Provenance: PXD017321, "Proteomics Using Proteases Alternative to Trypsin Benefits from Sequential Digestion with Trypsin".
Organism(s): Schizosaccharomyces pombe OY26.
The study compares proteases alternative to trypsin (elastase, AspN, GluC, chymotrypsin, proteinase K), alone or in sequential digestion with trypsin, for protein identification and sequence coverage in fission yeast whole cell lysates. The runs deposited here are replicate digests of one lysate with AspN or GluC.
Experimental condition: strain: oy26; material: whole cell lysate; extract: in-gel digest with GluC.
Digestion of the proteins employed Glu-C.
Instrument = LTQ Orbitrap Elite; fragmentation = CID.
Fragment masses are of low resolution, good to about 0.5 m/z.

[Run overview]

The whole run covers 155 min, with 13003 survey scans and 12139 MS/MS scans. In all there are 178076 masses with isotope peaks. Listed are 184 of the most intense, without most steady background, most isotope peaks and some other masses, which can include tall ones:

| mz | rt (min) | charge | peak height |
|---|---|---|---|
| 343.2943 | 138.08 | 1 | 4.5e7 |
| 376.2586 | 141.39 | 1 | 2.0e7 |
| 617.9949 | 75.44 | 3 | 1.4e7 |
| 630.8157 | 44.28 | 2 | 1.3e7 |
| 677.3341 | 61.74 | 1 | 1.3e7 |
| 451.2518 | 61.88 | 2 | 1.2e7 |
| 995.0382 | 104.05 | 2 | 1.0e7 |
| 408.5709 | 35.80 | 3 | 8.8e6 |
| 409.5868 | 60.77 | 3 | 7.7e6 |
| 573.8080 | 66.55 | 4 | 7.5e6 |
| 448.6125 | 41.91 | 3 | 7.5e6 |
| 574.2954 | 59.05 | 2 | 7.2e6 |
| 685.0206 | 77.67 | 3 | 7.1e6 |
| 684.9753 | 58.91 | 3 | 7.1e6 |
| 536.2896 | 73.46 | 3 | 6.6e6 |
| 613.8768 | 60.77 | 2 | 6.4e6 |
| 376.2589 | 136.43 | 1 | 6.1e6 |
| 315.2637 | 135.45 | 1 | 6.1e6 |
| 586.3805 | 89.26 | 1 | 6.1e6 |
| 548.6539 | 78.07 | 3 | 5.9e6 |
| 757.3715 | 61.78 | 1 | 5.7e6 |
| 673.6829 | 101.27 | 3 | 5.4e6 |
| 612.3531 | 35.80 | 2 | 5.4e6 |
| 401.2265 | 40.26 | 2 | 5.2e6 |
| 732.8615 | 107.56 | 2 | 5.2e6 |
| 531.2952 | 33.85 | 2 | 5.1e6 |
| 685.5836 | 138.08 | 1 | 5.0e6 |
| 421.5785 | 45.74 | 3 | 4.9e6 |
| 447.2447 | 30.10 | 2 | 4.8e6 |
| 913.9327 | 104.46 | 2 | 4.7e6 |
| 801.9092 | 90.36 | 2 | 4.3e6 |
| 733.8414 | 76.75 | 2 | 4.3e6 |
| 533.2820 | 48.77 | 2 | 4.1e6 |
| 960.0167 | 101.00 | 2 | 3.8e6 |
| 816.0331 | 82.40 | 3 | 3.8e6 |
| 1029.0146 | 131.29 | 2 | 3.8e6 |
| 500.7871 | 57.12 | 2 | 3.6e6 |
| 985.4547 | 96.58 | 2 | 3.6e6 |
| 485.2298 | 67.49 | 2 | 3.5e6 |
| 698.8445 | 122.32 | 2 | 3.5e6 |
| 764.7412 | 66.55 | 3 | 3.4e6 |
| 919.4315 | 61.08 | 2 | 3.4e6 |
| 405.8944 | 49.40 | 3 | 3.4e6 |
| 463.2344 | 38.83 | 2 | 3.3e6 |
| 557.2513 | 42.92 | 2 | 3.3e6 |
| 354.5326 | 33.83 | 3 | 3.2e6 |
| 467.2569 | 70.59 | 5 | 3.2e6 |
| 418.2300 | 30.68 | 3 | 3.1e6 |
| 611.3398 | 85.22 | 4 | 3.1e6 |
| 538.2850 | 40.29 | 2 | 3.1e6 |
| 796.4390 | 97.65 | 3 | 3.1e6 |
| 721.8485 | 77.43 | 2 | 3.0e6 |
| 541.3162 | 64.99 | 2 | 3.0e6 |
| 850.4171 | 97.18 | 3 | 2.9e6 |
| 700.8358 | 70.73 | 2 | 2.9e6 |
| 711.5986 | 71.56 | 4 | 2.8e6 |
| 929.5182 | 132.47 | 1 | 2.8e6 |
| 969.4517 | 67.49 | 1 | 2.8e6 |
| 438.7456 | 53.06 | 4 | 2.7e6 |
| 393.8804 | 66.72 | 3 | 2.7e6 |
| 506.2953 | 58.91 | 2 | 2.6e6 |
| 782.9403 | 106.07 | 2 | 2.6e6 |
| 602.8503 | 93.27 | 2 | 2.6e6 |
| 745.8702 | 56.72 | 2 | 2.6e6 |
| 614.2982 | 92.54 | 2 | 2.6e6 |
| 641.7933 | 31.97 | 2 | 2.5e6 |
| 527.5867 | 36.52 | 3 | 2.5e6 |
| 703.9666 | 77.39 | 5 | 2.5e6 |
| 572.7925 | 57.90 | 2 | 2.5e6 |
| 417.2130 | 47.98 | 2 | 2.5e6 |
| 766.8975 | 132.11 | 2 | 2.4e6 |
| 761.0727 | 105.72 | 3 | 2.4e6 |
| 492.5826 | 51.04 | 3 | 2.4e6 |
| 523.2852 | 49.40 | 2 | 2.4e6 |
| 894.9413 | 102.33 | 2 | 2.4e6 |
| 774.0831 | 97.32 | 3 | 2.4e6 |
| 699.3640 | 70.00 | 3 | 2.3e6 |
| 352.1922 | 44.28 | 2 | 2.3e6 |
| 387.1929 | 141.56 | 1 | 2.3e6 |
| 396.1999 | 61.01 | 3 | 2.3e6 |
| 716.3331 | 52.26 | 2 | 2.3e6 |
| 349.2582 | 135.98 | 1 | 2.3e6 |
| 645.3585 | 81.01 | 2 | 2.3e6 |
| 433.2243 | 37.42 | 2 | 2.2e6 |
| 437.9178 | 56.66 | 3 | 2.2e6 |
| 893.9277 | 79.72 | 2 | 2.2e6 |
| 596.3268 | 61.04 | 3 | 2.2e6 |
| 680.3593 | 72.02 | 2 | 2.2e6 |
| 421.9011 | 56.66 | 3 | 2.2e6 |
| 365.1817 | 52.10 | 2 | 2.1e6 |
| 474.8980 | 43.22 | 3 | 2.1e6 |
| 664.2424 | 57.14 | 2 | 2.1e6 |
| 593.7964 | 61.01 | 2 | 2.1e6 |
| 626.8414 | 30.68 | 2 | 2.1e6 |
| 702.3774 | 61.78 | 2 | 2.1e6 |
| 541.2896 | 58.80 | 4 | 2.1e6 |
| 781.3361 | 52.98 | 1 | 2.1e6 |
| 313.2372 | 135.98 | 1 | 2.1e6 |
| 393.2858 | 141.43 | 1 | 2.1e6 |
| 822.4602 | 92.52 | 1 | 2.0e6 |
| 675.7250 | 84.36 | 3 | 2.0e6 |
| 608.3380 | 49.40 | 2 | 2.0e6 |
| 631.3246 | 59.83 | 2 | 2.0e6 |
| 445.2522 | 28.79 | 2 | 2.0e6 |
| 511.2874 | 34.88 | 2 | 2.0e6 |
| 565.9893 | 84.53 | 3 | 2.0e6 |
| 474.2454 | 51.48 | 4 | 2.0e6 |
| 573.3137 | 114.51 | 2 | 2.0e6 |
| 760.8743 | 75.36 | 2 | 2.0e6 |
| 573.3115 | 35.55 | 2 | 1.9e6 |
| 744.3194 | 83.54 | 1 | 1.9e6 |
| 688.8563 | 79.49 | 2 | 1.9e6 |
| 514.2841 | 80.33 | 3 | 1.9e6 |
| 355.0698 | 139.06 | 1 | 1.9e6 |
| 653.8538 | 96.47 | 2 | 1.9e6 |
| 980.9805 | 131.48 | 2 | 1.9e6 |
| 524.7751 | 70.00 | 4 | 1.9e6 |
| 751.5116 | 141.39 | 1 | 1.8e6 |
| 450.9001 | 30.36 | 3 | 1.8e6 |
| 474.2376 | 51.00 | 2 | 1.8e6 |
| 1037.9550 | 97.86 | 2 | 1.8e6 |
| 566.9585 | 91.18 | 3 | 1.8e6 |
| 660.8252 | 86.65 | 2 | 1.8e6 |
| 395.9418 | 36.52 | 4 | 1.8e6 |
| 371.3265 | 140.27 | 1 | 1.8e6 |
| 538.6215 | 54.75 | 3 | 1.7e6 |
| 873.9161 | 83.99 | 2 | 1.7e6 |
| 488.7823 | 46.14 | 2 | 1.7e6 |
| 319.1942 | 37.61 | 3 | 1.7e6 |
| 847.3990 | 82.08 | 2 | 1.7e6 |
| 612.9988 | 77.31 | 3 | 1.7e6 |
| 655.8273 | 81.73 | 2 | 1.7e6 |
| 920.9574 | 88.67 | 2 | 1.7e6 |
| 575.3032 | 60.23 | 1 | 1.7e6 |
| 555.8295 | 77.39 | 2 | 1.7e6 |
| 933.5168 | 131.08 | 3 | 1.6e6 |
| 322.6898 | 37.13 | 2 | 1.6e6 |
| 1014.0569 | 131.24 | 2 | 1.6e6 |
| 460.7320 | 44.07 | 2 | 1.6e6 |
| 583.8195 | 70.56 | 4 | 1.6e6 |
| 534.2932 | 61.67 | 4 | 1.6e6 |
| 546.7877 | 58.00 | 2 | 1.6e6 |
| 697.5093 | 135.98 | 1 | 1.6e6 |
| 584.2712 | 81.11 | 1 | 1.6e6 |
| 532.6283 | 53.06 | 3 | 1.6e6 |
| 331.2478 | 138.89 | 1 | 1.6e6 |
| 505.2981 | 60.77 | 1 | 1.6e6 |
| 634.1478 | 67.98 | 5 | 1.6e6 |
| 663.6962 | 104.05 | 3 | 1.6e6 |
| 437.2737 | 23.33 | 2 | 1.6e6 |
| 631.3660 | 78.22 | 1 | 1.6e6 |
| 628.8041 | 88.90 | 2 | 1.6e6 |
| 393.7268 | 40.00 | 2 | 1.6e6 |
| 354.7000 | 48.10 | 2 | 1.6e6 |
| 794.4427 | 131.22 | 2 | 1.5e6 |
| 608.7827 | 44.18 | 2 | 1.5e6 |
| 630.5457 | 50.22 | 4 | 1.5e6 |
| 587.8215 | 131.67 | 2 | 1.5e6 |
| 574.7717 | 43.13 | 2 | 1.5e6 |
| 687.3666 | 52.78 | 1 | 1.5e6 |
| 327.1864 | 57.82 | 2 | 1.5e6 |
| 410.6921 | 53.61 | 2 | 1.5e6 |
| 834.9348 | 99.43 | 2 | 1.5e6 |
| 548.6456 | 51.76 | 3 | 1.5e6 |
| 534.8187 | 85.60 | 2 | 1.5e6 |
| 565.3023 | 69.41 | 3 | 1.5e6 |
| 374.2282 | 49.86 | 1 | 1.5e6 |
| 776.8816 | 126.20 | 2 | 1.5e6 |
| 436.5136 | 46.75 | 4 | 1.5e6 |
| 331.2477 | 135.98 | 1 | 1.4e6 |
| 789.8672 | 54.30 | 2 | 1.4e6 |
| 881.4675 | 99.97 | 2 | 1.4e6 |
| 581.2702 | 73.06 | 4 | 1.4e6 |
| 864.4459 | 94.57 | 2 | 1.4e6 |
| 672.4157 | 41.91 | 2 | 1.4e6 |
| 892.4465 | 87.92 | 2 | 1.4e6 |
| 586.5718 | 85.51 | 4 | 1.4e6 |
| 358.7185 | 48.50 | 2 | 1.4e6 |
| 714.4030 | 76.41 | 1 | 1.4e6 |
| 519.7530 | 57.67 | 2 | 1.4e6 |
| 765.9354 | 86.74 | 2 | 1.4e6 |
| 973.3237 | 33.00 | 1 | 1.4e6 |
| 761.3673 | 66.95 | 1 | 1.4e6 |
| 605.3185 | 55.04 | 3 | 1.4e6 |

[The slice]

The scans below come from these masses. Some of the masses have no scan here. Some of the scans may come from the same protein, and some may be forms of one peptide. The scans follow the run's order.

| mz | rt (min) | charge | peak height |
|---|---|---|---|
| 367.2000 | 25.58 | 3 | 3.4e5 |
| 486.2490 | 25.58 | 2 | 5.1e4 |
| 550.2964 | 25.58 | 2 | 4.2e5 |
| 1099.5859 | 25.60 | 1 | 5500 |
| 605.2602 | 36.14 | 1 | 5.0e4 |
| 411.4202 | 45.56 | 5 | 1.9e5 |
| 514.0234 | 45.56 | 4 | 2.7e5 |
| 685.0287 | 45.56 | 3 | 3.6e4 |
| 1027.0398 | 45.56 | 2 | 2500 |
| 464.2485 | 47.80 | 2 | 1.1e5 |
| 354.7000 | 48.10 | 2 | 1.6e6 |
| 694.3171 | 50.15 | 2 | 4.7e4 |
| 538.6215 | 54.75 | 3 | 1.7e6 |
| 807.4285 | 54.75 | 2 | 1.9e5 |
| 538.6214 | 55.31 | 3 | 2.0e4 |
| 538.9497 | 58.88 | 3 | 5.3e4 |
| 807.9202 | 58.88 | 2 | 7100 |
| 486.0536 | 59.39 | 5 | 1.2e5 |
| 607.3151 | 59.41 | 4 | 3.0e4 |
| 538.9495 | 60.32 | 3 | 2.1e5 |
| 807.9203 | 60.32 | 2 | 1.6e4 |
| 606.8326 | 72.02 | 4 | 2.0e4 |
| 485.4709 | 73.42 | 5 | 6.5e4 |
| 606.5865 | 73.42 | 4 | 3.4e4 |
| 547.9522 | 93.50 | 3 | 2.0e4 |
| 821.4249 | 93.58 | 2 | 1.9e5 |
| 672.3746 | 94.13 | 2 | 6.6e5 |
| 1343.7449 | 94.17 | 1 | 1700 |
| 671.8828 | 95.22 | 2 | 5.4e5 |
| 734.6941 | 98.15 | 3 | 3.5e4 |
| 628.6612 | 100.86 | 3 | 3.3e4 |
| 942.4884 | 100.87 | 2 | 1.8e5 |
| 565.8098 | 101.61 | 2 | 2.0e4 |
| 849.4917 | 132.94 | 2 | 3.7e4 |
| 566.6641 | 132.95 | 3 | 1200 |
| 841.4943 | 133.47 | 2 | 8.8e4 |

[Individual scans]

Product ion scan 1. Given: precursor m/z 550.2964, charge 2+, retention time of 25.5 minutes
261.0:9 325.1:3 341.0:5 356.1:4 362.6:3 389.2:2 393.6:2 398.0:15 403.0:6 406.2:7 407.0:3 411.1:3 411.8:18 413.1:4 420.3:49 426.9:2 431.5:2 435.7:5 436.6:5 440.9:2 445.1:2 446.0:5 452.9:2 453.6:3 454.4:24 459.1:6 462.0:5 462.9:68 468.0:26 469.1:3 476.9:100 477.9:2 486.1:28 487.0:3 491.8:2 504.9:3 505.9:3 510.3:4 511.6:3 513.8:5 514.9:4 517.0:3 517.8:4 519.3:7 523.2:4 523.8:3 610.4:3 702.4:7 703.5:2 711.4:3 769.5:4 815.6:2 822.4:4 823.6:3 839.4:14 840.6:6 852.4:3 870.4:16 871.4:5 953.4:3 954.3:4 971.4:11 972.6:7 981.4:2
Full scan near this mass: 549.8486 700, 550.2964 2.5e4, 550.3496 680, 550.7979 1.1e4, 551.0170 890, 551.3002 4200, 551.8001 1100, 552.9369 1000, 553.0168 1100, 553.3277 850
Rank 1: KTTGRSAHIE
Estimated confidence: almost certain, 99%
Protein: Ribosome-associated molecular chaperone sks2 (sks2, Q10284)
Peak annotations: 476.9 is b9²⁺, 420.3 is b8²⁺, 486.1 is y9²⁺, 870.4 is y8, 398.0 is y3, 839.4 is b8, 971.4 is y9, 261.0 is y2, 972.6 is y9 M+1, 702.4 is b7, 871.4 is y8 M+1, 954.3 is y9-NH3, 822.4 is b8-NH3, 953.4 is y9-H2O, 852.4 is y8-H2O, 703.5 is b7 M+1

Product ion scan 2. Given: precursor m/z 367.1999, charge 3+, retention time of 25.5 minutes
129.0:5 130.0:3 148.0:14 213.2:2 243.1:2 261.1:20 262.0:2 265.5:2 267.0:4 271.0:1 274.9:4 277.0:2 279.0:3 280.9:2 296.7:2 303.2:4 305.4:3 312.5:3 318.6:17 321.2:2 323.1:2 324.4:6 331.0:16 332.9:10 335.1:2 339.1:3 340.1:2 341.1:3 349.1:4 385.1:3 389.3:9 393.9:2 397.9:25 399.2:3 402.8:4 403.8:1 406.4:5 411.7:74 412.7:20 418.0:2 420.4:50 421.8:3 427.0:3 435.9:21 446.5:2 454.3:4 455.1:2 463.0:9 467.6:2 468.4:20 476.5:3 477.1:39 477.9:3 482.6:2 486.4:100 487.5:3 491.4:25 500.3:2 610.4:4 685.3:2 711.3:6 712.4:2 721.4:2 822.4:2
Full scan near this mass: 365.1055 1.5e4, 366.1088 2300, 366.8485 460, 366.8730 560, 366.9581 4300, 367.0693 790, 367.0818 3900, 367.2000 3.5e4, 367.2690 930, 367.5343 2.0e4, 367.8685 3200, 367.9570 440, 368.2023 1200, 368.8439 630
The same neutral mass as scan 1, in a different charge state and at about the same time. Recurring here: scan 1's b8²⁺, b9²⁺, y2, y3 and y9²⁺.
Rank 1: KTTGRSAHIE
Estimated confidence: almost certain, 99%
Protein: Ribosome-associated molecular chaperone sks2 (sks2, Q10284)
Peak annotations: 486.4 is y9²⁺, 420.4 is b8²⁺, 477.1 is b9²⁺, 397.9 is y3, 435.9 is y8²⁺, 261.1 is y2, 331.0 is b3, 148.0 is y1, 385.1 is y7²⁺

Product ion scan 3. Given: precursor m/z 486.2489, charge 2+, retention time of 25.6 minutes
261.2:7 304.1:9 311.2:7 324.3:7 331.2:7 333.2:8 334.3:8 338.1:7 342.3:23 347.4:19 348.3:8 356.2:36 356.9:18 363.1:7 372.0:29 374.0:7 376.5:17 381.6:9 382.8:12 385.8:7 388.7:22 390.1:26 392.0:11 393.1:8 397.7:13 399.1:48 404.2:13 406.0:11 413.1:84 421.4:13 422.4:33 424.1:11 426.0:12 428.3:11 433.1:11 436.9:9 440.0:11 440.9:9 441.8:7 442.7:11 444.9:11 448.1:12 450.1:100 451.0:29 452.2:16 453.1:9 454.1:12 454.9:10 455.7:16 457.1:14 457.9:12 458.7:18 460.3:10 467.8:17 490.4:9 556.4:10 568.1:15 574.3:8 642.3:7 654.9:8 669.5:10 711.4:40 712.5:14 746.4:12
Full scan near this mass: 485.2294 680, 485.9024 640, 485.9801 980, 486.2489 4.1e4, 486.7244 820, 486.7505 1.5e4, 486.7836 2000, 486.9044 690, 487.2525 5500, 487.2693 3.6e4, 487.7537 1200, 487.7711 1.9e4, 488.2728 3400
Compared with scan 2, this peptide measures about 128.09 Da lighter. The two peak together, so the shorter may have broken off the longer in the ion source. Recurring here: scan 2's y2. Shifted by that mass, divided by the ion's charge: that scan's b8²⁺ to 356.2 (b7²⁺ here), b9²⁺ to 413.1 (b8²⁺ here).
Rank 1: TTGRSAHIE
Estimated confidence: almost certain, 98%
Protein: Ribosome-associated molecular chaperone sks2 (sks2, Q10284)
Peak annotations: 413.1 is b8²⁺, 711.4 is b7, 356.2 is b7²⁺, 556.4 is y5 or b6-H2O, 574.3 is b6, 261.2 is y2

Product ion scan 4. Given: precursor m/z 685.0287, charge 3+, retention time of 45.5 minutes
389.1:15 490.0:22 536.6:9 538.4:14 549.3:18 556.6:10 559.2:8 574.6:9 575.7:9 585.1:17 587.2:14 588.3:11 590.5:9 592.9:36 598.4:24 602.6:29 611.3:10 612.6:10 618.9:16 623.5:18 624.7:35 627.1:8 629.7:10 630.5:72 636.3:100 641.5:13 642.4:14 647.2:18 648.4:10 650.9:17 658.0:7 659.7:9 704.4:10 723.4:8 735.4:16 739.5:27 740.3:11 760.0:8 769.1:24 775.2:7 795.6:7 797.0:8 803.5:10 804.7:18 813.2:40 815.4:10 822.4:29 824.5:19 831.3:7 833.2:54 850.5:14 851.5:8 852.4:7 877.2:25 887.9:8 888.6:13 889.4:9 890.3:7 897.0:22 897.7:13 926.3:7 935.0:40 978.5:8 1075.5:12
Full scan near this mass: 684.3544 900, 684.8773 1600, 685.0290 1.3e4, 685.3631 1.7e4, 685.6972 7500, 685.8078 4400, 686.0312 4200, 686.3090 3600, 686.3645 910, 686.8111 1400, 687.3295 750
Rank 1: NADKFKQQDKDFAKKLE
Estimated confidence: almost certain, 99%
Protein: Ribosome-associated molecular chaperone sks2 (sks2, Q10284)
Peak annotations: 636.3 is b16³⁺, 833.2 is b14²⁺, 813.2 is y13²⁺, 602.6 is b10²⁺ or y10-H2O²⁺, 739.5 is y12²⁺, 877.2 is y14²⁺, 769.1 is b13²⁺, 897.0 is b15²⁺, 490.0 is y8²⁺, 735.4 is y6, 389.1 is y3, 850.5 is y7, 538.4 is b9²⁺ or y9-H2O²⁺, 1075.5 is b9, 815.4 is b7-NH3, 704.4 is b6, 611.3 is y10²⁺, 851.5 is y7 M+1, 978.5 is y8, 760.0 is b13-H2O²⁺

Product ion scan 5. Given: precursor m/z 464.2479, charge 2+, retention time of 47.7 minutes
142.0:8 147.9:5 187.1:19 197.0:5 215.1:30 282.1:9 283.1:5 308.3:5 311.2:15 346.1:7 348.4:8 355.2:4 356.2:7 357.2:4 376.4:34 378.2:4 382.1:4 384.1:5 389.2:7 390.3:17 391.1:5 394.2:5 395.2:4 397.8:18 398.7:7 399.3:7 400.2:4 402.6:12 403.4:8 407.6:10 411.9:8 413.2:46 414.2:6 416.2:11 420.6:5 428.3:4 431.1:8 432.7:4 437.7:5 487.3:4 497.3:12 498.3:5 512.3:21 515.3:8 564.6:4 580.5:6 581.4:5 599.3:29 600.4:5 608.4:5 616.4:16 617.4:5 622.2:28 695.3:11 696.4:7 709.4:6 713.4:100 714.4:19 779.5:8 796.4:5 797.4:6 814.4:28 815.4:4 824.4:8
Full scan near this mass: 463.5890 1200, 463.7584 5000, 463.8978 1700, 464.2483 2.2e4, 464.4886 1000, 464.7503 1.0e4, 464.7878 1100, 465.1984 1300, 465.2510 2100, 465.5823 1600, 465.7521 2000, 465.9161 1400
Rank 1: ITNSVGHLS
Estimated confidence: almost certain, 99%
Protein: Ribosome-associated molecular chaperone sks2 (sks2, Q10284)
Peak annotations: 713.4 is y7, 413.2 is y4, 215.1 is b2, 599.3 is y6, 814.4 is y8, 512.3 is y5, 714.4 is y7 M+1, 187.1 is a2, 311.2 is b3-H2O, 497.3 is b5-H2O, 416.2 is b4, 695.3 is y7-H2O, 407.6 is y8²⁺, 515.3 is b5, 348.4 is y7-H2O²⁺, 356.2 is y3, 797.4 is y8-NH3, 709.4 is b7, 414.2 is y4 M+1, 796.4 is y8-H2O, 600.4 is y6 M+1, 815.4 is y8 M+1, 487.3 is a5

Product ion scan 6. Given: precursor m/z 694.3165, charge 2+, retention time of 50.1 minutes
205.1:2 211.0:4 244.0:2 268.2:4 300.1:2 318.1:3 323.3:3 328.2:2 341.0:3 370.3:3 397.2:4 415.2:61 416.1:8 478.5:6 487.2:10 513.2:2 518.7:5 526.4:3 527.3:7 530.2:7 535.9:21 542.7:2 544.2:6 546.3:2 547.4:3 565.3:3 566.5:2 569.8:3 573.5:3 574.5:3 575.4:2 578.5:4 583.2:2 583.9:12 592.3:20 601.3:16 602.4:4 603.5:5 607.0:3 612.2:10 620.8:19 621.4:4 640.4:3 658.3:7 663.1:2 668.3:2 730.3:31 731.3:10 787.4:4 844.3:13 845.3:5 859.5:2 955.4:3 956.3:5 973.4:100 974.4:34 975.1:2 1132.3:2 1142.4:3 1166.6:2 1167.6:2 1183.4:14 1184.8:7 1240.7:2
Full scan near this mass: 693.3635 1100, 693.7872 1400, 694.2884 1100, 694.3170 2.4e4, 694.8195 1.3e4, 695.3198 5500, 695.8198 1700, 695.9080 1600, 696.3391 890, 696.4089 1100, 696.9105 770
Rank 1: RVNC[+57.0215]AENEPLGE
Estimated confidence: almost certain, 99%
Protein: Ribosome-associated molecular chaperone sks2 (sks2, Q10284)
Peak annotations: 973.4 is b8, 415.2 is y4, 974.4 is b8 M+1, 730.3 is b6, 535.9 is b9²⁺, 592.3 is b10²⁺, 620.8 is b11²⁺, 601.3 is b5, 1183.4 is b10, 844.3 is b7, 487.2 is b8²⁺, 612.2 is b11-NH3²⁺ or b11-H2O²⁺, 731.3 is b6 M+1, 416.1 is y4 M+1, 658.3 is y6, 530.2 is b4, 544.2 is y5, 845.3 is b7 M+1, 956.3 is b8-NH3, 397.2 is y4-H2O, 602.4 is b5 M+1, 787.4 is y7, 955.4 is b8-H2O, 370.3 is b3, 318.1 is y3, 300.1 is y3-H2O, 1132.3 is y10, 583.2 is b5-H2O, 513.2 is b4-NH3, 205.1 is y2

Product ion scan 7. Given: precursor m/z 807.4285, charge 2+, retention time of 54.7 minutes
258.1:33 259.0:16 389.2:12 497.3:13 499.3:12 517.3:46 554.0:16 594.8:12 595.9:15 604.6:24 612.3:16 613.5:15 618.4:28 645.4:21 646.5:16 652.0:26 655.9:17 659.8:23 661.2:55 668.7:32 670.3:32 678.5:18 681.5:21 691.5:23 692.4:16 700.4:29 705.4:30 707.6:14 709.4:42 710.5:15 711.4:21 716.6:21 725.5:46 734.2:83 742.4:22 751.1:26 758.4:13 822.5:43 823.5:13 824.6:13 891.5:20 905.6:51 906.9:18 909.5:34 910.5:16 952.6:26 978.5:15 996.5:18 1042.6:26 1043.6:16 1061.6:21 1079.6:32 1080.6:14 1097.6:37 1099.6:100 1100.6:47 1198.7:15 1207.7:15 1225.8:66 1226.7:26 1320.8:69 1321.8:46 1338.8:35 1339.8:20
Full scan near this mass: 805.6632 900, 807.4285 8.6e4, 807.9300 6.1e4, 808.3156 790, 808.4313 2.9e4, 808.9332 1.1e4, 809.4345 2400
Relative to scan 5, this peptide measures about 686.36 Da heavier. Recurring here: that scan's b7. Shifted by that mass, divided by the ion's charge: that scan's y3 to 1042.6 (y9 here), y4 to 1099.6 (y10 here), y5 to 1198.7 (y11 here), y8²⁺ to 751.1 (y14²⁺ here).
Rank 1: ITNSVGHLSSTKIQE
Estimated confidence: almost certain, 99%
Protein: Ribosome-associated molecular chaperone sks2 (sks2, Q10284)
Peak annotations: 1099.6 is y10, 734.2 is b14²⁺, 1320.8 is b13-H2O, 1225.8 is b12, 905.6 is y8, 1100.6 is y10 M+1, 1321.8 is b13-H2O M+1, 517.3 is y4, 822.5 is b8, 709.4 is b7, 1097.6 is b11, 1338.8 is b13, 909.5 is b9, 1079.6 is b11-H2O, 705.4 is y6, 700.4 is y13²⁺, 618.4 is y5, 751.1 is y14²⁺, 1042.6 is y9, 1226.7 is b12 M+1, 691.5 is y13-H2O²⁺ or b7-H2O, 681.5 is a7, 891.5 is b9-H2O, 1339.8 is b13 M+1, 996.5 is b10, 1043.6 is y9 M+1, 910.5 is b9 M+1, 710.5 is b7 M+1, 1207.7 is b12-H2O, 978.5 is b10-H2O, 1198.7 is y11, 823.5 is b8 M+1, 497.3 is b5-H2O, 389.2 is y3, 499.3 is y4-H2O

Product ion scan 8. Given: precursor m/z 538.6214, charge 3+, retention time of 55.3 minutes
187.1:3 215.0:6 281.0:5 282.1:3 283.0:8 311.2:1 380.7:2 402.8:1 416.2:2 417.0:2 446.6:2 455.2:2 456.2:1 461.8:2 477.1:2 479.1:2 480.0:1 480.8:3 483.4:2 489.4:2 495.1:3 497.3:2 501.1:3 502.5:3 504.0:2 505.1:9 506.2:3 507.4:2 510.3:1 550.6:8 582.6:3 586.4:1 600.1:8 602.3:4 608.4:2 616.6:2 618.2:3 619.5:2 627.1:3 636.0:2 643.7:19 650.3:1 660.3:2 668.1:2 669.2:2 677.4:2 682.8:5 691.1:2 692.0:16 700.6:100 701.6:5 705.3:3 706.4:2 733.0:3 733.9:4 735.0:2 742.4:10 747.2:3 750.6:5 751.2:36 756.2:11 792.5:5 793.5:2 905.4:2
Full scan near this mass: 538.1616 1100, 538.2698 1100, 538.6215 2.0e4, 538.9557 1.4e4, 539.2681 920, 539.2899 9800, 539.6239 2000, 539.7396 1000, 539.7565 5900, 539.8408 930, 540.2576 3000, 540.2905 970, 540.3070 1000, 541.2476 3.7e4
Same neutral mass as scan 7, in a different charge state. The peaks in common include that scan's b14²⁺, y5, y6, y13²⁺ and y14²⁺.
Rank 1: ITNSVGHLSSTKIQE
Estimated confidence: almost certain, 99%
Protein: Ribosome-associated molecular chaperone sks2 (sks2, Q10284)
Peak annotations: 700.6 is y13²⁺, 751.2 is y14²⁺, 643.7 is y12²⁺, 550.6 is y10²⁺, 600.1 is y11²⁺, 215.0 is b2, 792.5 is y7, 733.9 is b14²⁺, 187.1 is a2, 705.3 is y6, 618.2 is y5, 793.5 is y7 M+1

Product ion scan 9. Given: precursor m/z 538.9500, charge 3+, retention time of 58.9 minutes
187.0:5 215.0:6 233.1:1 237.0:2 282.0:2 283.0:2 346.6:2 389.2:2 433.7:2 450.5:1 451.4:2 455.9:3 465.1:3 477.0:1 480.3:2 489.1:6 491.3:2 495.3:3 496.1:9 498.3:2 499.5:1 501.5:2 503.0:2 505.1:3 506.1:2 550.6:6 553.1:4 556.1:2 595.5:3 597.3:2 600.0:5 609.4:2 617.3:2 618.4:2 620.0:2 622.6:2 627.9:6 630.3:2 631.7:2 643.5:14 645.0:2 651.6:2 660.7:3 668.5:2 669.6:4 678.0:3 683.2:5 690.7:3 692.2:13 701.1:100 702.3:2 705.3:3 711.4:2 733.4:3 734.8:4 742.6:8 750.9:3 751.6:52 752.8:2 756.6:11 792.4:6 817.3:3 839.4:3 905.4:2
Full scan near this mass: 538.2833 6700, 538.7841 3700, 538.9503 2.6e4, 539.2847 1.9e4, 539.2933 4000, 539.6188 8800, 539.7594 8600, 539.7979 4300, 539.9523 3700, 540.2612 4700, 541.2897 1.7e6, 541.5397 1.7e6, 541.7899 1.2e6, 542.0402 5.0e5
Relative to scan 8, this peptide measures about 0.99 Da heavier. Recurring here: that scan's b2, y6, y7, y11²⁺, y12²⁺, y13²⁺ and y14²⁺.
Rank 1: ITN[+0.9840]SVGHLSSTKIQE
Estimated confidence: highly likely, 95%
Protein: Ribosome-associated molecular chaperone sks2 (sks2, Q10284)
Peak annotations: 701.1 is y13²⁺, 751.6 is y14²⁺, 643.5 is y12²⁺, 792.4 is y7, 215.0 is b2, 600.0 is y11²⁺, 187.0 is a2, 455.9 is b9²⁺, 705.3 is y6, 498.3 is b5-H2O, 905.4 is y8

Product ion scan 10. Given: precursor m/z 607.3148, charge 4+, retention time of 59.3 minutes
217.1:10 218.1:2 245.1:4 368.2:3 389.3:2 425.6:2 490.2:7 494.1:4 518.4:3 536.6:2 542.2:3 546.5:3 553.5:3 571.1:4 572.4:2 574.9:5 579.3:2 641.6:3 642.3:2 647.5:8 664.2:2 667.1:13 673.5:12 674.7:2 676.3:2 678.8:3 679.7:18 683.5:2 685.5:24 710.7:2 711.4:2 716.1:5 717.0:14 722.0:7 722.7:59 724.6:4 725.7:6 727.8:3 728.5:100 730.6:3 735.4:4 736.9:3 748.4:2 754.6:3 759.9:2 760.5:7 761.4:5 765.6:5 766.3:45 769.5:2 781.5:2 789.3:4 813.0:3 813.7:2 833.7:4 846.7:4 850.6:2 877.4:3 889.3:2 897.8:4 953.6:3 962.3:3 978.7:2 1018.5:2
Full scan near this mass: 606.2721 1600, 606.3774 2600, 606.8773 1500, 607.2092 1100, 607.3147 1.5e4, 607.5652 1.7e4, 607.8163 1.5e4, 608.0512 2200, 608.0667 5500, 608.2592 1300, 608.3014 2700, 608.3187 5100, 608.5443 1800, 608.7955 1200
Against scan 4, this peptide measures about 373.17 Da heavier. Recurring here: that scan's y3, y6, y7, y8 and y13²⁺.
Rank 1: MIENADKFKQQDKDFAKKLE
Estimated confidence: almost certain, 99%
Protein: Ribosome-associated molecular chaperone sks2 (sks2, Q10284)
Peak annotations: 728.5 is y18³⁺, 722.7 is b18³⁺, 685.5 is y17³⁺, 217.1 is a2, 735.4 is y6, 245.1 is b2, 813.0 is y13²⁺, 389.3 is y3, 850.6 is y7, 978.7 is y8

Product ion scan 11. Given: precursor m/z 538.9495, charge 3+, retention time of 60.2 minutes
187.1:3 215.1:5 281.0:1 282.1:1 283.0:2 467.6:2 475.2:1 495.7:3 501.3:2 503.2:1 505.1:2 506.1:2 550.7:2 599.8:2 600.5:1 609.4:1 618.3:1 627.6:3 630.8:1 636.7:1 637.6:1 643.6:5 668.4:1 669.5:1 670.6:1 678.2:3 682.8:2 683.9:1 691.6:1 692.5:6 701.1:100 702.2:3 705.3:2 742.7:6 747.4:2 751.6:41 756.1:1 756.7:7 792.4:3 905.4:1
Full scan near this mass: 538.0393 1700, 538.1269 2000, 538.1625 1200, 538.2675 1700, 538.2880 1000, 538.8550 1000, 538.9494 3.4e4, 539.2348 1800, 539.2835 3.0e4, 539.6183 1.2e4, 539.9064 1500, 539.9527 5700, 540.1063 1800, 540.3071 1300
Same precursor as scan 9. Recurring here: scan 9's b2, y7, y11²⁺, y12²⁺, y13²⁺ and y14²⁺.
Rank 1: ITN[+0.9840]SVGHLSSTKIQE
Estimated confidence: highly likely, 95%
Protein: Ribosome-associated molecular chaperone sks2 (sks2, Q10284)
Peak annotations: 701.1 is y13²⁺, 751.6 is y14²⁺, 643.6 is y12²⁺, 215.1 is b2, 187.1 is a2, 792.4 is y7, 501.3 is y14³⁺, 599.8 is y11²⁺

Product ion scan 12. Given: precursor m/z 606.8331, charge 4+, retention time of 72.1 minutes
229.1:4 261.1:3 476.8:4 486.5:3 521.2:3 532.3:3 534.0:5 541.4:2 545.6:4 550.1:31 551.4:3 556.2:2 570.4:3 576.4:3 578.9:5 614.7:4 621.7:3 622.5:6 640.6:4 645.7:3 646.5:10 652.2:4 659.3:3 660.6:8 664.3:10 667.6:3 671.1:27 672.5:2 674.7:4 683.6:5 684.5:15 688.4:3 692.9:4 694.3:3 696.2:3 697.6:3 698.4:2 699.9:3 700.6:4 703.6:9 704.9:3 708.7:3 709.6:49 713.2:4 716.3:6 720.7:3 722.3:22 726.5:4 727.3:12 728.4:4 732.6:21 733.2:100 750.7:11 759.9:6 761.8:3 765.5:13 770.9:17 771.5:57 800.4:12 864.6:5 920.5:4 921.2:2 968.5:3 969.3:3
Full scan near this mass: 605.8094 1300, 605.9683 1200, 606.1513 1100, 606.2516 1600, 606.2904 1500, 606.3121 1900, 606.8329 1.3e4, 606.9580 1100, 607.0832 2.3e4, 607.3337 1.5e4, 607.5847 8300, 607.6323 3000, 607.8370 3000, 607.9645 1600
Rank 1: LDAN[+0.9840]GILKVTAVEKTTGRSAHIE
Estimated confidence: more likely than not, 70%
Protein: Ribosome-associated molecular chaperone sks2 (sks2, Q10284), if the peptide is right
Peak annotations: 733.2 is y21³⁺, 771.5 is y22³⁺, 709.6 is y20³⁺, 550.1 is y10²⁺, 722.3 is b21³⁺, 800.4 is y15²⁺, 750.7 is y14²⁺, 664.3 is y12²⁺, 229.1 is b2, 920.5 is y17²⁺, 699.9 is y13²⁺, 261.1 is y2, 556.2 is y5

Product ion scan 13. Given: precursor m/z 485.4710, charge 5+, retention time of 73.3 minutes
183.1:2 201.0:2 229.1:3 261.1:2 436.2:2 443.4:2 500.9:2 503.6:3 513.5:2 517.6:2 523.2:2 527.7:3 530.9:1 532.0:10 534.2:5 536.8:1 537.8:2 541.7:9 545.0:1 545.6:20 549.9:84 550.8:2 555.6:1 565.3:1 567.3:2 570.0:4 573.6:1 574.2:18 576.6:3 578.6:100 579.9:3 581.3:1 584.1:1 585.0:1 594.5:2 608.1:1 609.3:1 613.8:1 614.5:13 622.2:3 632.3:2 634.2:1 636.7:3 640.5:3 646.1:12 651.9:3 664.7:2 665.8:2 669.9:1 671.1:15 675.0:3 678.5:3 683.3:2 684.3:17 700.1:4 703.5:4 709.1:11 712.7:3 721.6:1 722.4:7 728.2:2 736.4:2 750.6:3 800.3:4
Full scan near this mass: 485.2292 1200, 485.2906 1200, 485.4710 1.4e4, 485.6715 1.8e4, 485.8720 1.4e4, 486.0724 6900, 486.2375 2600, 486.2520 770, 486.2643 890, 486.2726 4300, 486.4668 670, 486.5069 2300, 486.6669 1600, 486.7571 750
Rank 1: LDANGILKVTAVEKTTGRSAHIE
Estimated confidence: almost certain, 99%
Protein: Ribosome-associated molecular chaperone sks2 (sks2, Q10284)
Peak annotations: 671.1 is y19³⁺, 614.5 is y17³⁺ or y11²⁺, 646.1 is y18-H2O³⁺ or y18-NH3³⁺, 709.1 is y20³⁺, 700.1 is y13²⁺, 229.1 is b2, 750.6 is y14²⁺, 261.1 is y2, 567.3 is b6-NH3

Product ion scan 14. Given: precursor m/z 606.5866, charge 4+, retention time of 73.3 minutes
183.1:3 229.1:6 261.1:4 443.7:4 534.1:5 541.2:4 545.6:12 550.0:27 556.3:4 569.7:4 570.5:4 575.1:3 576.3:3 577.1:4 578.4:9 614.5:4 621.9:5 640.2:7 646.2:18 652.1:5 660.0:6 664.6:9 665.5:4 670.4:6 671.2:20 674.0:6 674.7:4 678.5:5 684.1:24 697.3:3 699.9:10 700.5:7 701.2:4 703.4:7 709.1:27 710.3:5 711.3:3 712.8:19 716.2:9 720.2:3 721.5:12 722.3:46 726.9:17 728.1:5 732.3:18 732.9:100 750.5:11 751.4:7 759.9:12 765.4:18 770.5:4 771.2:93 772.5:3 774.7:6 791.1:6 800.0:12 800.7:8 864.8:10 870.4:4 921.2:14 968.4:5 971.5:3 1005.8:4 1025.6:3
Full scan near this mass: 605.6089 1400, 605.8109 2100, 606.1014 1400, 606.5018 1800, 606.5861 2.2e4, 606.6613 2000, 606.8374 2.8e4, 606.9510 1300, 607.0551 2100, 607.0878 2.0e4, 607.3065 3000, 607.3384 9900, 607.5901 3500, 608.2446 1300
The same neutral mass as scan 13, at another charge and at about the same time. The peaks in common include scan 13's b2, y2, y13²⁺, y14²⁺, y19³⁺ and y20³⁺.
Rank 1: LDANGILKVTAVEKTTGRSAHIE
Estimated confidence: almost certain, 99%
Protein: Ribosome-associated molecular chaperone sks2 (sks2, Q10284)
Peak annotations: 771.2 is y22³⁺, 709.1 is y20³⁺, 671.2 is y19³⁺, 726.9 is b14²⁺, 800.0 is y15²⁺, 759.9 is b22³⁺, 750.5 is y14²⁺, 699.9 is y13²⁺, 664.6 is y12²⁺, 229.1 is b2, 556.3 is y5, 261.1 is y2, 870.4 is y8, 971.5 is y9, 1025.6 is b10, 697.3 is b7

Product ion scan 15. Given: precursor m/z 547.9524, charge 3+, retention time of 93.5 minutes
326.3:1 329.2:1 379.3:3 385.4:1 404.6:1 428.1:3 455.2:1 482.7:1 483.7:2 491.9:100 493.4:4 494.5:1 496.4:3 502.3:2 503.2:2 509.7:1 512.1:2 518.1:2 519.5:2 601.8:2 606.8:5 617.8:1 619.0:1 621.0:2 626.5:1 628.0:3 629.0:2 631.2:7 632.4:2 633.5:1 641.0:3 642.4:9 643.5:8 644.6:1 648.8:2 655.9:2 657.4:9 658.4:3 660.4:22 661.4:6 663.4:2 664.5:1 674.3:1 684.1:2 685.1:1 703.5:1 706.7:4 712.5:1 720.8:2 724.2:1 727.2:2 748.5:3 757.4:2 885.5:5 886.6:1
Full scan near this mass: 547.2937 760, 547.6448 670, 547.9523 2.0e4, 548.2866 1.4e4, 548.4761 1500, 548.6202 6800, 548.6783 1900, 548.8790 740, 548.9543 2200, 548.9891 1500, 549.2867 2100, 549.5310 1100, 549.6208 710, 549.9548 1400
Rank 1: FQLTGIPPMPRGQAE
Estimated confidence: almost certain, 99%
Protein: Ribosome-associated molecular chaperone sks2 (sks2, Q10284)
Peak annotations: 491.9 is y9²⁺, 660.4 is b6, 657.4 is y6, 642.4 is b6-H2O, 661.4 is b6 M+1, 885.5 is y8, 493.4 is b9²⁺, 379.3 is b7²⁺, 428.1 is b8²⁺, 658.4 is y6 M+1, 886.6 is y8 M+1

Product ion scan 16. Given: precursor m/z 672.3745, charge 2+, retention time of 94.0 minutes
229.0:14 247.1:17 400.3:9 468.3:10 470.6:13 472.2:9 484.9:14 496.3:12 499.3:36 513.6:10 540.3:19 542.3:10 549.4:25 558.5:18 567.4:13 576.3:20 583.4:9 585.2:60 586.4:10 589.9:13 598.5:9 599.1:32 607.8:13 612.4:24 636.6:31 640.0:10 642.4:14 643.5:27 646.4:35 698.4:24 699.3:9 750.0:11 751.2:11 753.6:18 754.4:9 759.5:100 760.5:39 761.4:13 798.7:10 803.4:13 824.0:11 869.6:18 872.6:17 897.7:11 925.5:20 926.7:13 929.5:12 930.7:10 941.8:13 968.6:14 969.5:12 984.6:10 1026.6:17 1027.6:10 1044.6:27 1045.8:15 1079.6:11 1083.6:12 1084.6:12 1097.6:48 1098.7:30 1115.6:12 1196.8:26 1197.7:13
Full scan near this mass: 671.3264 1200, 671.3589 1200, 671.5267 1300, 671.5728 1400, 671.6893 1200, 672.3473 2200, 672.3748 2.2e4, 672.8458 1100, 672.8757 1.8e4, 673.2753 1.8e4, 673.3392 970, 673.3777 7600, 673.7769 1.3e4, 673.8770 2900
Rank 1: LDAN[+0.9840]GILKVTAVE
Estimated confidence: almost certain, 98%
Protein: Ribosome-associated molecular chaperone sks2 (sks2, Q10284)
Peak annotations: 759.5 is y7, 585.2 is b6, 1097.6 is b11, 760.5 is y7 M+1, 646.4 is y6, 599.1 is b12²⁺, 1098.7 is b11 M+1, 1044.6 is y10, 1196.8 is b12, 549.4 is b11²⁺ or y11-H2O²⁺, 698.4 is b7, 925.5 is b9, 558.5 is y11²⁺, 247.1 is y2, 872.6 is y8, 1026.6 is b10, 229.0 is b2, 567.4 is b6-H2O, 1197.7 is b12 M+1, 926.7 is b9 M+1, 929.5 is y9, 1115.6 is y11, 1079.6 is b11-H2O, 586.4 is b6 M+1, 472.2 is b5, 699.3 is b7 M+1

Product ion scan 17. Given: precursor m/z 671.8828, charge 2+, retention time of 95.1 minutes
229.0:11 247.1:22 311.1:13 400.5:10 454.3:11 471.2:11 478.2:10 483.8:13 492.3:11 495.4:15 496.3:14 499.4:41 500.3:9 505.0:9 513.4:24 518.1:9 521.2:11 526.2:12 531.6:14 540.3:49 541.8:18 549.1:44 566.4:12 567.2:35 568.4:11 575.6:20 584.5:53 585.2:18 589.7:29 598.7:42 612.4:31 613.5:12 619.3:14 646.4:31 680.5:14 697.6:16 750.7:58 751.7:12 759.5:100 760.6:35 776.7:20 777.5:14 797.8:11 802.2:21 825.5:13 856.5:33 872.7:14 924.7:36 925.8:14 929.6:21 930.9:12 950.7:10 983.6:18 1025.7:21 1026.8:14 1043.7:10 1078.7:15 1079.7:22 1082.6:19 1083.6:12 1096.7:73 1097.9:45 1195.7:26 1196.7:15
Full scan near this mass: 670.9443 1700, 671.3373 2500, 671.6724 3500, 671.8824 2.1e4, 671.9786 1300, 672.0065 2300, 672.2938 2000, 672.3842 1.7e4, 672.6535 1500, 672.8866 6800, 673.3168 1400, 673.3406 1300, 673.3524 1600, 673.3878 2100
Compared with scan 16, this peptide measures about 0.98 Da lighter. Recurring here: that scan's b12²⁺, y2, y6, y7, y8 and y9.
Rank 1: LDANGILKVTAVE
Estimated confidence: almost certain, 99%
Protein: Ribosome-associated molecular chaperone sks2 (sks2, Q10284)
Peak annotations: 759.5 is y7, 1096.7 is b11, 584.5 is b6, 1097.9 is b11 M+1, 549.1 is b11²⁺ or y11-H2O²⁺, 598.7 is b12²⁺, 924.7 is b9, 760.6 is y7 M+1, 646.4 is y6, 1195.7 is b12, 513.4 is b10²⁺ or y10-H2O²⁺, 247.1 is y2, 1079.7 is b11-NH3, 929.6 is y9, 1025.7 is b10, 1078.7 is b11-H2O, 1196.7 is b12 M+1, 680.5 is b7-NH3, 1026.8 is b10 M+1, 925.8 is b9 M+1, 872.7 is y8, 825.5 is b8, 566.4 is b6-H2O, 454.3 is b5-NH3, 471.2 is b5, 1043.7 is y10

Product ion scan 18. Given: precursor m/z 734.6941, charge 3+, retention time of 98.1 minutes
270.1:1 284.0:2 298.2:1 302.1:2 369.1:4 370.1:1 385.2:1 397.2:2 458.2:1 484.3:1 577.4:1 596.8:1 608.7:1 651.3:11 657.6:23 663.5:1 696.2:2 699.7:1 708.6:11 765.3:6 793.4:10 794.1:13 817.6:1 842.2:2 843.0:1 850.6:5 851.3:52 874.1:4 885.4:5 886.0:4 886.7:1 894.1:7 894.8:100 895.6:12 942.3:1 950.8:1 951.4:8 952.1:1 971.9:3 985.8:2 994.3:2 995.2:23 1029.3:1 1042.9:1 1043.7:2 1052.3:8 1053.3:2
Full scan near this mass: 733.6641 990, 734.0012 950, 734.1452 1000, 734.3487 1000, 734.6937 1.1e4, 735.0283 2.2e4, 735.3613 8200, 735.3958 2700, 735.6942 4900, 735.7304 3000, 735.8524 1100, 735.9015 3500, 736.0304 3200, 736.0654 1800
Rank 1: VDSLSN[+0.9840]GIDFSSSITRARFE
Estimated confidence: more likely than not, 70%
Protein: Ribosome-associated molecular chaperone sks2 (sks2, Q10284), if the peptide is right
Peak annotations: 894.8 is y16²⁺, 851.3 is y15²⁺, 708.6 is y12²⁺, 651.3 is y11²⁺, 793.4 is y14²⁺, 951.4 is y17²⁺, 1052.3 is y19²⁺, 765.3 is y13²⁺, 397.2 is b4-H2O, 284.0 is b3-H2O

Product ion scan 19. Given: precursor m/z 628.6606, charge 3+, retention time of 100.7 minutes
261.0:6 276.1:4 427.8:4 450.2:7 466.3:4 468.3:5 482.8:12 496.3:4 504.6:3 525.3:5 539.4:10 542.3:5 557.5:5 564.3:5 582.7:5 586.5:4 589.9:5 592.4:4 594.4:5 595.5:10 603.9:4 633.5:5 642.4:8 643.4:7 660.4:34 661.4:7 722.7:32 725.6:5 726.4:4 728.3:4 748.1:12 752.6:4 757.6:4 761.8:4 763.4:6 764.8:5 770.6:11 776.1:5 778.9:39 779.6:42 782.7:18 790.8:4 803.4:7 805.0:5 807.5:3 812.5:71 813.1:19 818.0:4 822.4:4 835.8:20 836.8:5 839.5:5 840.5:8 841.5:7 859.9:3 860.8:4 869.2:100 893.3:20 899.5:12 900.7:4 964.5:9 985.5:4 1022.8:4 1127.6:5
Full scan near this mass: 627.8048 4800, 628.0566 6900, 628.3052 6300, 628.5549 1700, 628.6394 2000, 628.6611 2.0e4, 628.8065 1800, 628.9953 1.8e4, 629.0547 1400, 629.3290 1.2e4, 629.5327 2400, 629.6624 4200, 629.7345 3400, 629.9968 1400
Against scan 15, the neutral mass is about 242.12 Da heavier. The peaks in common include that scan's b6 and b8²⁺. Shifted by that mass: scan 15's y6 to 899.5 (y8 here), y8 to 1127.6 (y10 here).
Rank 1: FQLTGIPPMPRGQAELE
Estimated confidence: highly likely, 90%
Protein: Ribosome-associated molecular chaperone sks2 (sks2, Q10284)
Peak annotations: 869.2 is y16²⁺ or b16²⁺, 812.5 is b15²⁺, 660.4 is b6, 748.1 is b14²⁺, 899.5 is y8, 642.4 is b6-H2O, 450.2 is y8²⁺, 661.4 is b6 M+1, 261.0 is y2, 564.3 is y10²⁺, 1127.6 is y10, 805.0 is y15²⁺, 276.1 is b2, 757.6 is b7, 427.8 is b8²⁺, 985.5 is b9

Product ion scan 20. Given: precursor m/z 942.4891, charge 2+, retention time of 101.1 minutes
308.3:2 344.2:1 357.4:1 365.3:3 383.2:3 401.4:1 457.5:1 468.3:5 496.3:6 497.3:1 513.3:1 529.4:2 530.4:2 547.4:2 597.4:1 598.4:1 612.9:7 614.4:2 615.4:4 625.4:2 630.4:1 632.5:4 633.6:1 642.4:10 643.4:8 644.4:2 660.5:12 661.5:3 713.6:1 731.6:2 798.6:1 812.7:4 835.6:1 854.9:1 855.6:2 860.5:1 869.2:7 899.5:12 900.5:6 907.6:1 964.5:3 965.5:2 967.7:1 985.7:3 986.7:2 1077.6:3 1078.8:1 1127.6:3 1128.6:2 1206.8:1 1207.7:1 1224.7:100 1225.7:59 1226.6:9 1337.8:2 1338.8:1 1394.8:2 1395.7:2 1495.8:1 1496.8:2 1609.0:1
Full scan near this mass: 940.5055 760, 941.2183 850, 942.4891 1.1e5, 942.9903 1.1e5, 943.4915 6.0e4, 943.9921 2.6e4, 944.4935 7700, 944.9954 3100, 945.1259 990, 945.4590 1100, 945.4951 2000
The same neutral mass as scan 19, in a different charge state and at about the same time. Shared peaks include scan 19's b6, b9, b15²⁺, y8 and y10.
Rank 1: FQLTGIPPMPRGQAELE
Estimated confidence: almost certain, 99%
Protein: Ribosome-associated molecular chaperone sks2 (sks2, Q10284)
Peak annotations: 1224.7 is y11, 1225.7 is y11 M+1, 660.5 is b6, 899.5 is y8, 642.4 is b6-H2O, 612.9 is y11²⁺, 900.5 is y8 M+1, 632.5 is a6, 812.7 is b15²⁺, 985.7 is b9, 661.5 is b6 M+1, 1127.6 is y10, 1395.7 is a13, 1128.6 is y10 M+1, 986.7 is b9 M+1

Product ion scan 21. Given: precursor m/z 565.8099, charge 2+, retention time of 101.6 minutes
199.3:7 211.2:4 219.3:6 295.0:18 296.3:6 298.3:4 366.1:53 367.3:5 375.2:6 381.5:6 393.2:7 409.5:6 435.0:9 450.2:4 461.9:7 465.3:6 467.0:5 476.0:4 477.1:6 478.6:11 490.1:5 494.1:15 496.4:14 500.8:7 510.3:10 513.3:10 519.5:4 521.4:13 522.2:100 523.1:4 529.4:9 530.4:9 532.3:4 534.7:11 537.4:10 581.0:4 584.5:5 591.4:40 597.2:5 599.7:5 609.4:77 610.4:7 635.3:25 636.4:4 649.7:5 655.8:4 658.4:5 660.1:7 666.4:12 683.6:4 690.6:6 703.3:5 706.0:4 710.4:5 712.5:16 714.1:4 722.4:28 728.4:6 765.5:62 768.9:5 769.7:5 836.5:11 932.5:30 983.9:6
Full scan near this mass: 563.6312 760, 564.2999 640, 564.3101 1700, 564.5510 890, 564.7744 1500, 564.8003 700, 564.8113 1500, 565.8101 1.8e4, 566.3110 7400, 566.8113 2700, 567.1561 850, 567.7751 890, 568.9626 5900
Rank 1: VVPLSLGVAM[+15.9949]E
Estimated confidence: almost certain, 99%
Protein: Ribosome-associated molecular chaperone sks2 (sks2, Q10284)
Peak annotations: 522.2 is y5, 609.4 is b6, 765.5 is b8, 366.1 is y3, 591.4 is b6-H2O, 932.5 is y9, 722.4 is y7, 635.3 is y6, 295.0 is y2, 496.4 is b5, 666.4 is b7, 836.5 is b9, 199.3 is b2, 610.4 is b6 M+1, 465.3 is y4, 296.3 is b3, 367.3 is y3 M+1, 523.1 is y5 M+1, 636.4 is y6 M+1

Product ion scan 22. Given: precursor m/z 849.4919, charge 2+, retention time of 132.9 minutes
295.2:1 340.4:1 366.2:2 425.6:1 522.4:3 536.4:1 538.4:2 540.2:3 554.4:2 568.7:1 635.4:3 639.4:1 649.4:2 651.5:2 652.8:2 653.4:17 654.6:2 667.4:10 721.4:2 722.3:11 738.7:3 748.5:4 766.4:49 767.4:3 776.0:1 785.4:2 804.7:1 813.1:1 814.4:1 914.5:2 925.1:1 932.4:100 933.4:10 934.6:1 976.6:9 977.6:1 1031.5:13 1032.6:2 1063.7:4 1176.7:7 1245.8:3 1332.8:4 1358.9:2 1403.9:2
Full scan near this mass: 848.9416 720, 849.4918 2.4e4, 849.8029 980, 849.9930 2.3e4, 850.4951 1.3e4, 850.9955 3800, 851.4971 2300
Compared with scan 21, this peptide measures about 567.36 Da heavier. Recurring here: that scan's y3, y6, y7 and y9. Shifted by that mass: that scan's b2 to 766.4 (b7 here), b5 to 1063.7 (b10 here), b6 to 1176.7 (b11 here), b8 to 1332.8 (b13 here), b9 to 1403.9 (b14 here).
Rank 1: LLLLDVVPLSLGVAM[+15.9949]E
Estimated confidence: almost certain, 99%
Protein: Ribosome-associated molecular chaperone sks2 (sks2, Q10284)
Peak annotations: 932.4 is y9, 766.4 is b7, 1031.5 is y10, 722.3 is y7, 667.4 is b6, 933.4 is y9 M+1, 976.6 is b9, 1176.7 is b11, 1332.8 is b13, 748.5 is b7-H2O, 1063.7 is b10, 767.4 is b7 M+1, 738.7 is a7, 635.4 is y6, 366.2 is y3, 1403.9 is b14, 1032.6 is y10 M+1, 977.6 is b9 M+1

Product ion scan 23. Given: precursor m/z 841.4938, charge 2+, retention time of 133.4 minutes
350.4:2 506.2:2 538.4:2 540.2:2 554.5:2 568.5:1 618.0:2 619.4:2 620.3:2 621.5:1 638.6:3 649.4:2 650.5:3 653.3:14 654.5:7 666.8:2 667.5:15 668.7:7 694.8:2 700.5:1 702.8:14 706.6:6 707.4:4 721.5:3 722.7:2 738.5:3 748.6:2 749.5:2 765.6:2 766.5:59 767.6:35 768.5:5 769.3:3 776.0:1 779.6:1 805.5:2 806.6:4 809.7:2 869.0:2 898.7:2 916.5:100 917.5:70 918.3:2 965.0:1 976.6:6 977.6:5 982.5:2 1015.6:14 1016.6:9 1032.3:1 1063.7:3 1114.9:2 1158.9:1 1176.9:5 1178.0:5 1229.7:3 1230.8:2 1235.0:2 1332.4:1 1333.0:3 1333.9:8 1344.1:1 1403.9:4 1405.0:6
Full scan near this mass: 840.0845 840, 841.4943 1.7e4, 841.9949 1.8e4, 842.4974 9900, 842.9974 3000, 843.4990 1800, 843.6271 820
Against scan 22, the neutral mass is about 16.00 Da lighter. The peaks in common include that scan's b6, b7, b9, b10, b11, b13 and b14. Shifted by that mass: that scan's y6 to 619.4, y9 to 916.5, y10 to 1015.6.
Rank 1: LLLLDVVPLSLGVAME
Estimated confidence: almost certain, 99%
Protein: Ribosome-associated molecular chaperone sks2 (sks2, Q10284)
Peak annotations: 916.5 is y9, 917.5 is y9 M+1, 766.5 is b7, 767.6 is b7 M+1, 667.5 is b6, 1015.6 is y10, 1016.6 is y10 M+1, 976.6 is b9, 1176.9 is b11, 977.6 is b9 M+1, 1403.9 is b14, 1229.7 is y12, 738.5 is a7, 1333.0 is b13, 1063.7 is b10, 749.5 is b7-NH3, 506.2 is y5, 1230.8 is y12 M+1, 649.4 is b6-H2O, 748.6 is b7-H2O, 619.4 is y6

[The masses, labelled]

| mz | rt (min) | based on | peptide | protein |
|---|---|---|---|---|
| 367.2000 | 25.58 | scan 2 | KTTGRSAHIE | sks2 |
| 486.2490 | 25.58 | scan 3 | TTGRSAHIE | sks2 |
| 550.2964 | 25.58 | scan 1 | KTTGRSAHIE | sks2 |
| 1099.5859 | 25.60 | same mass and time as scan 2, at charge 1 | KTTGRSAHIE | sks2 |
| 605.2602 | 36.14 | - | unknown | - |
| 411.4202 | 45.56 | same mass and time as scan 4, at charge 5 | NADKFKQQDKDFAKKLE | sks2 |
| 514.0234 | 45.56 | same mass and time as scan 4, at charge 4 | NADKFKQQDKDFAKKLE | sks2 |
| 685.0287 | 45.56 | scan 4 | NADKFKQQDKDFAKKLE | sks2 |
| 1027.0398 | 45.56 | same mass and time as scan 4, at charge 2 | NADKFKQQDKDFAKKLE | sks2 |
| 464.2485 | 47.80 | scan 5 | ITNSVGHLS | sks2 |
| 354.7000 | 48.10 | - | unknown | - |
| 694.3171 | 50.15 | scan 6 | RVNC[+57.0215]AENEPLGE | sks2 |
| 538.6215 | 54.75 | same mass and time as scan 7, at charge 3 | ITNSVGHLSSTKIQE | sks2 |
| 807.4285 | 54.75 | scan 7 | ITNSVGHLSSTKIQE | sks2 |
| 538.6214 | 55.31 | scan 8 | ITNSVGHLSSTKIQE | sks2 |
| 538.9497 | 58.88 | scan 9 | ITN[+0.9840]SVGHLSSTKIQE | sks2 |
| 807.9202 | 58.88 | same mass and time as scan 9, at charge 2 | ITN[+0.9840]SVGHLSSTKIQE | sks2 |
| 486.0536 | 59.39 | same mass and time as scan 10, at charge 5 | MIENADKFKQQDKDFAKKLE | sks2 |
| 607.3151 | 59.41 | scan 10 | MIENADKFKQQDKDFAKKLE | sks2 |
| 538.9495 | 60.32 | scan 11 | ITN[+0.9840]SVGHLSSTKIQE | sks2 |
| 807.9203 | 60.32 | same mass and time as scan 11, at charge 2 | ITN[+0.9840]SVGHLSSTKIQE | sks2 |
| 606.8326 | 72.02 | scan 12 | LDAN[+0.9840]GILKVTAVEKTTGRSAHIE (uncertain) | sks2, if the peptide is right |
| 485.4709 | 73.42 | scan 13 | LDANGILKVTAVEKTTGRSAHIE | sks2 |
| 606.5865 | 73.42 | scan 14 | LDANGILKVTAVEKTTGRSAHIE | sks2 |
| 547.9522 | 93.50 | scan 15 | FQLTGIPPMPRGQAE | sks2 |
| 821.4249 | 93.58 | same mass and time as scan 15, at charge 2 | FQLTGIPPMPRGQAE | sks2 |
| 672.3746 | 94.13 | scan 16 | LDAN[+0.9840]GILKVTAVE | sks2 |
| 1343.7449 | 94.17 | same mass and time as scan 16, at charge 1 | LDAN[+0.9840]GILKVTAVE | sks2 |
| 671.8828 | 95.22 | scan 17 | LDANGILKVTAVE | sks2 |
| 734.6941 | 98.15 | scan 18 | VDSLSN[+0.9840]GIDFSSSITRARFE (uncertain) | sks2, if the peptide is right |
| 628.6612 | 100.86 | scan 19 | FQLTGIPPMPRGQAELE | sks2 |
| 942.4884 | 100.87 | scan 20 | FQLTGIPPMPRGQAELE | sks2 |
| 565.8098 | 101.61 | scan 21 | VVPLSLGVAM[+15.9949]E | sks2 |
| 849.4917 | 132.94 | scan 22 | LLLLDVVPLSLGVAM[+15.9949]E | sks2 |
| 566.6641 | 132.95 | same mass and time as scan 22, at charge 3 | LLLLDVVPLSLGVAM[+15.9949]E | sks2 |
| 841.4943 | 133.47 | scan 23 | LLLLDVVPLSLGVAME | sks2 |

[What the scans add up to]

- Scans 1, 2, 3, 4, 5, 6, 7, 8, 9, 10, 11, 13, 14, 15, 16, 17, 19, 20, 21, 22 and 23: 13 peptides of Ribosome-associated molecular chaperone sks2 (sks2, Q10284). These scans cover residues 394-409, 450-478 and 483-540 of its 613 residues. Scans 12 and 18 may belong here too.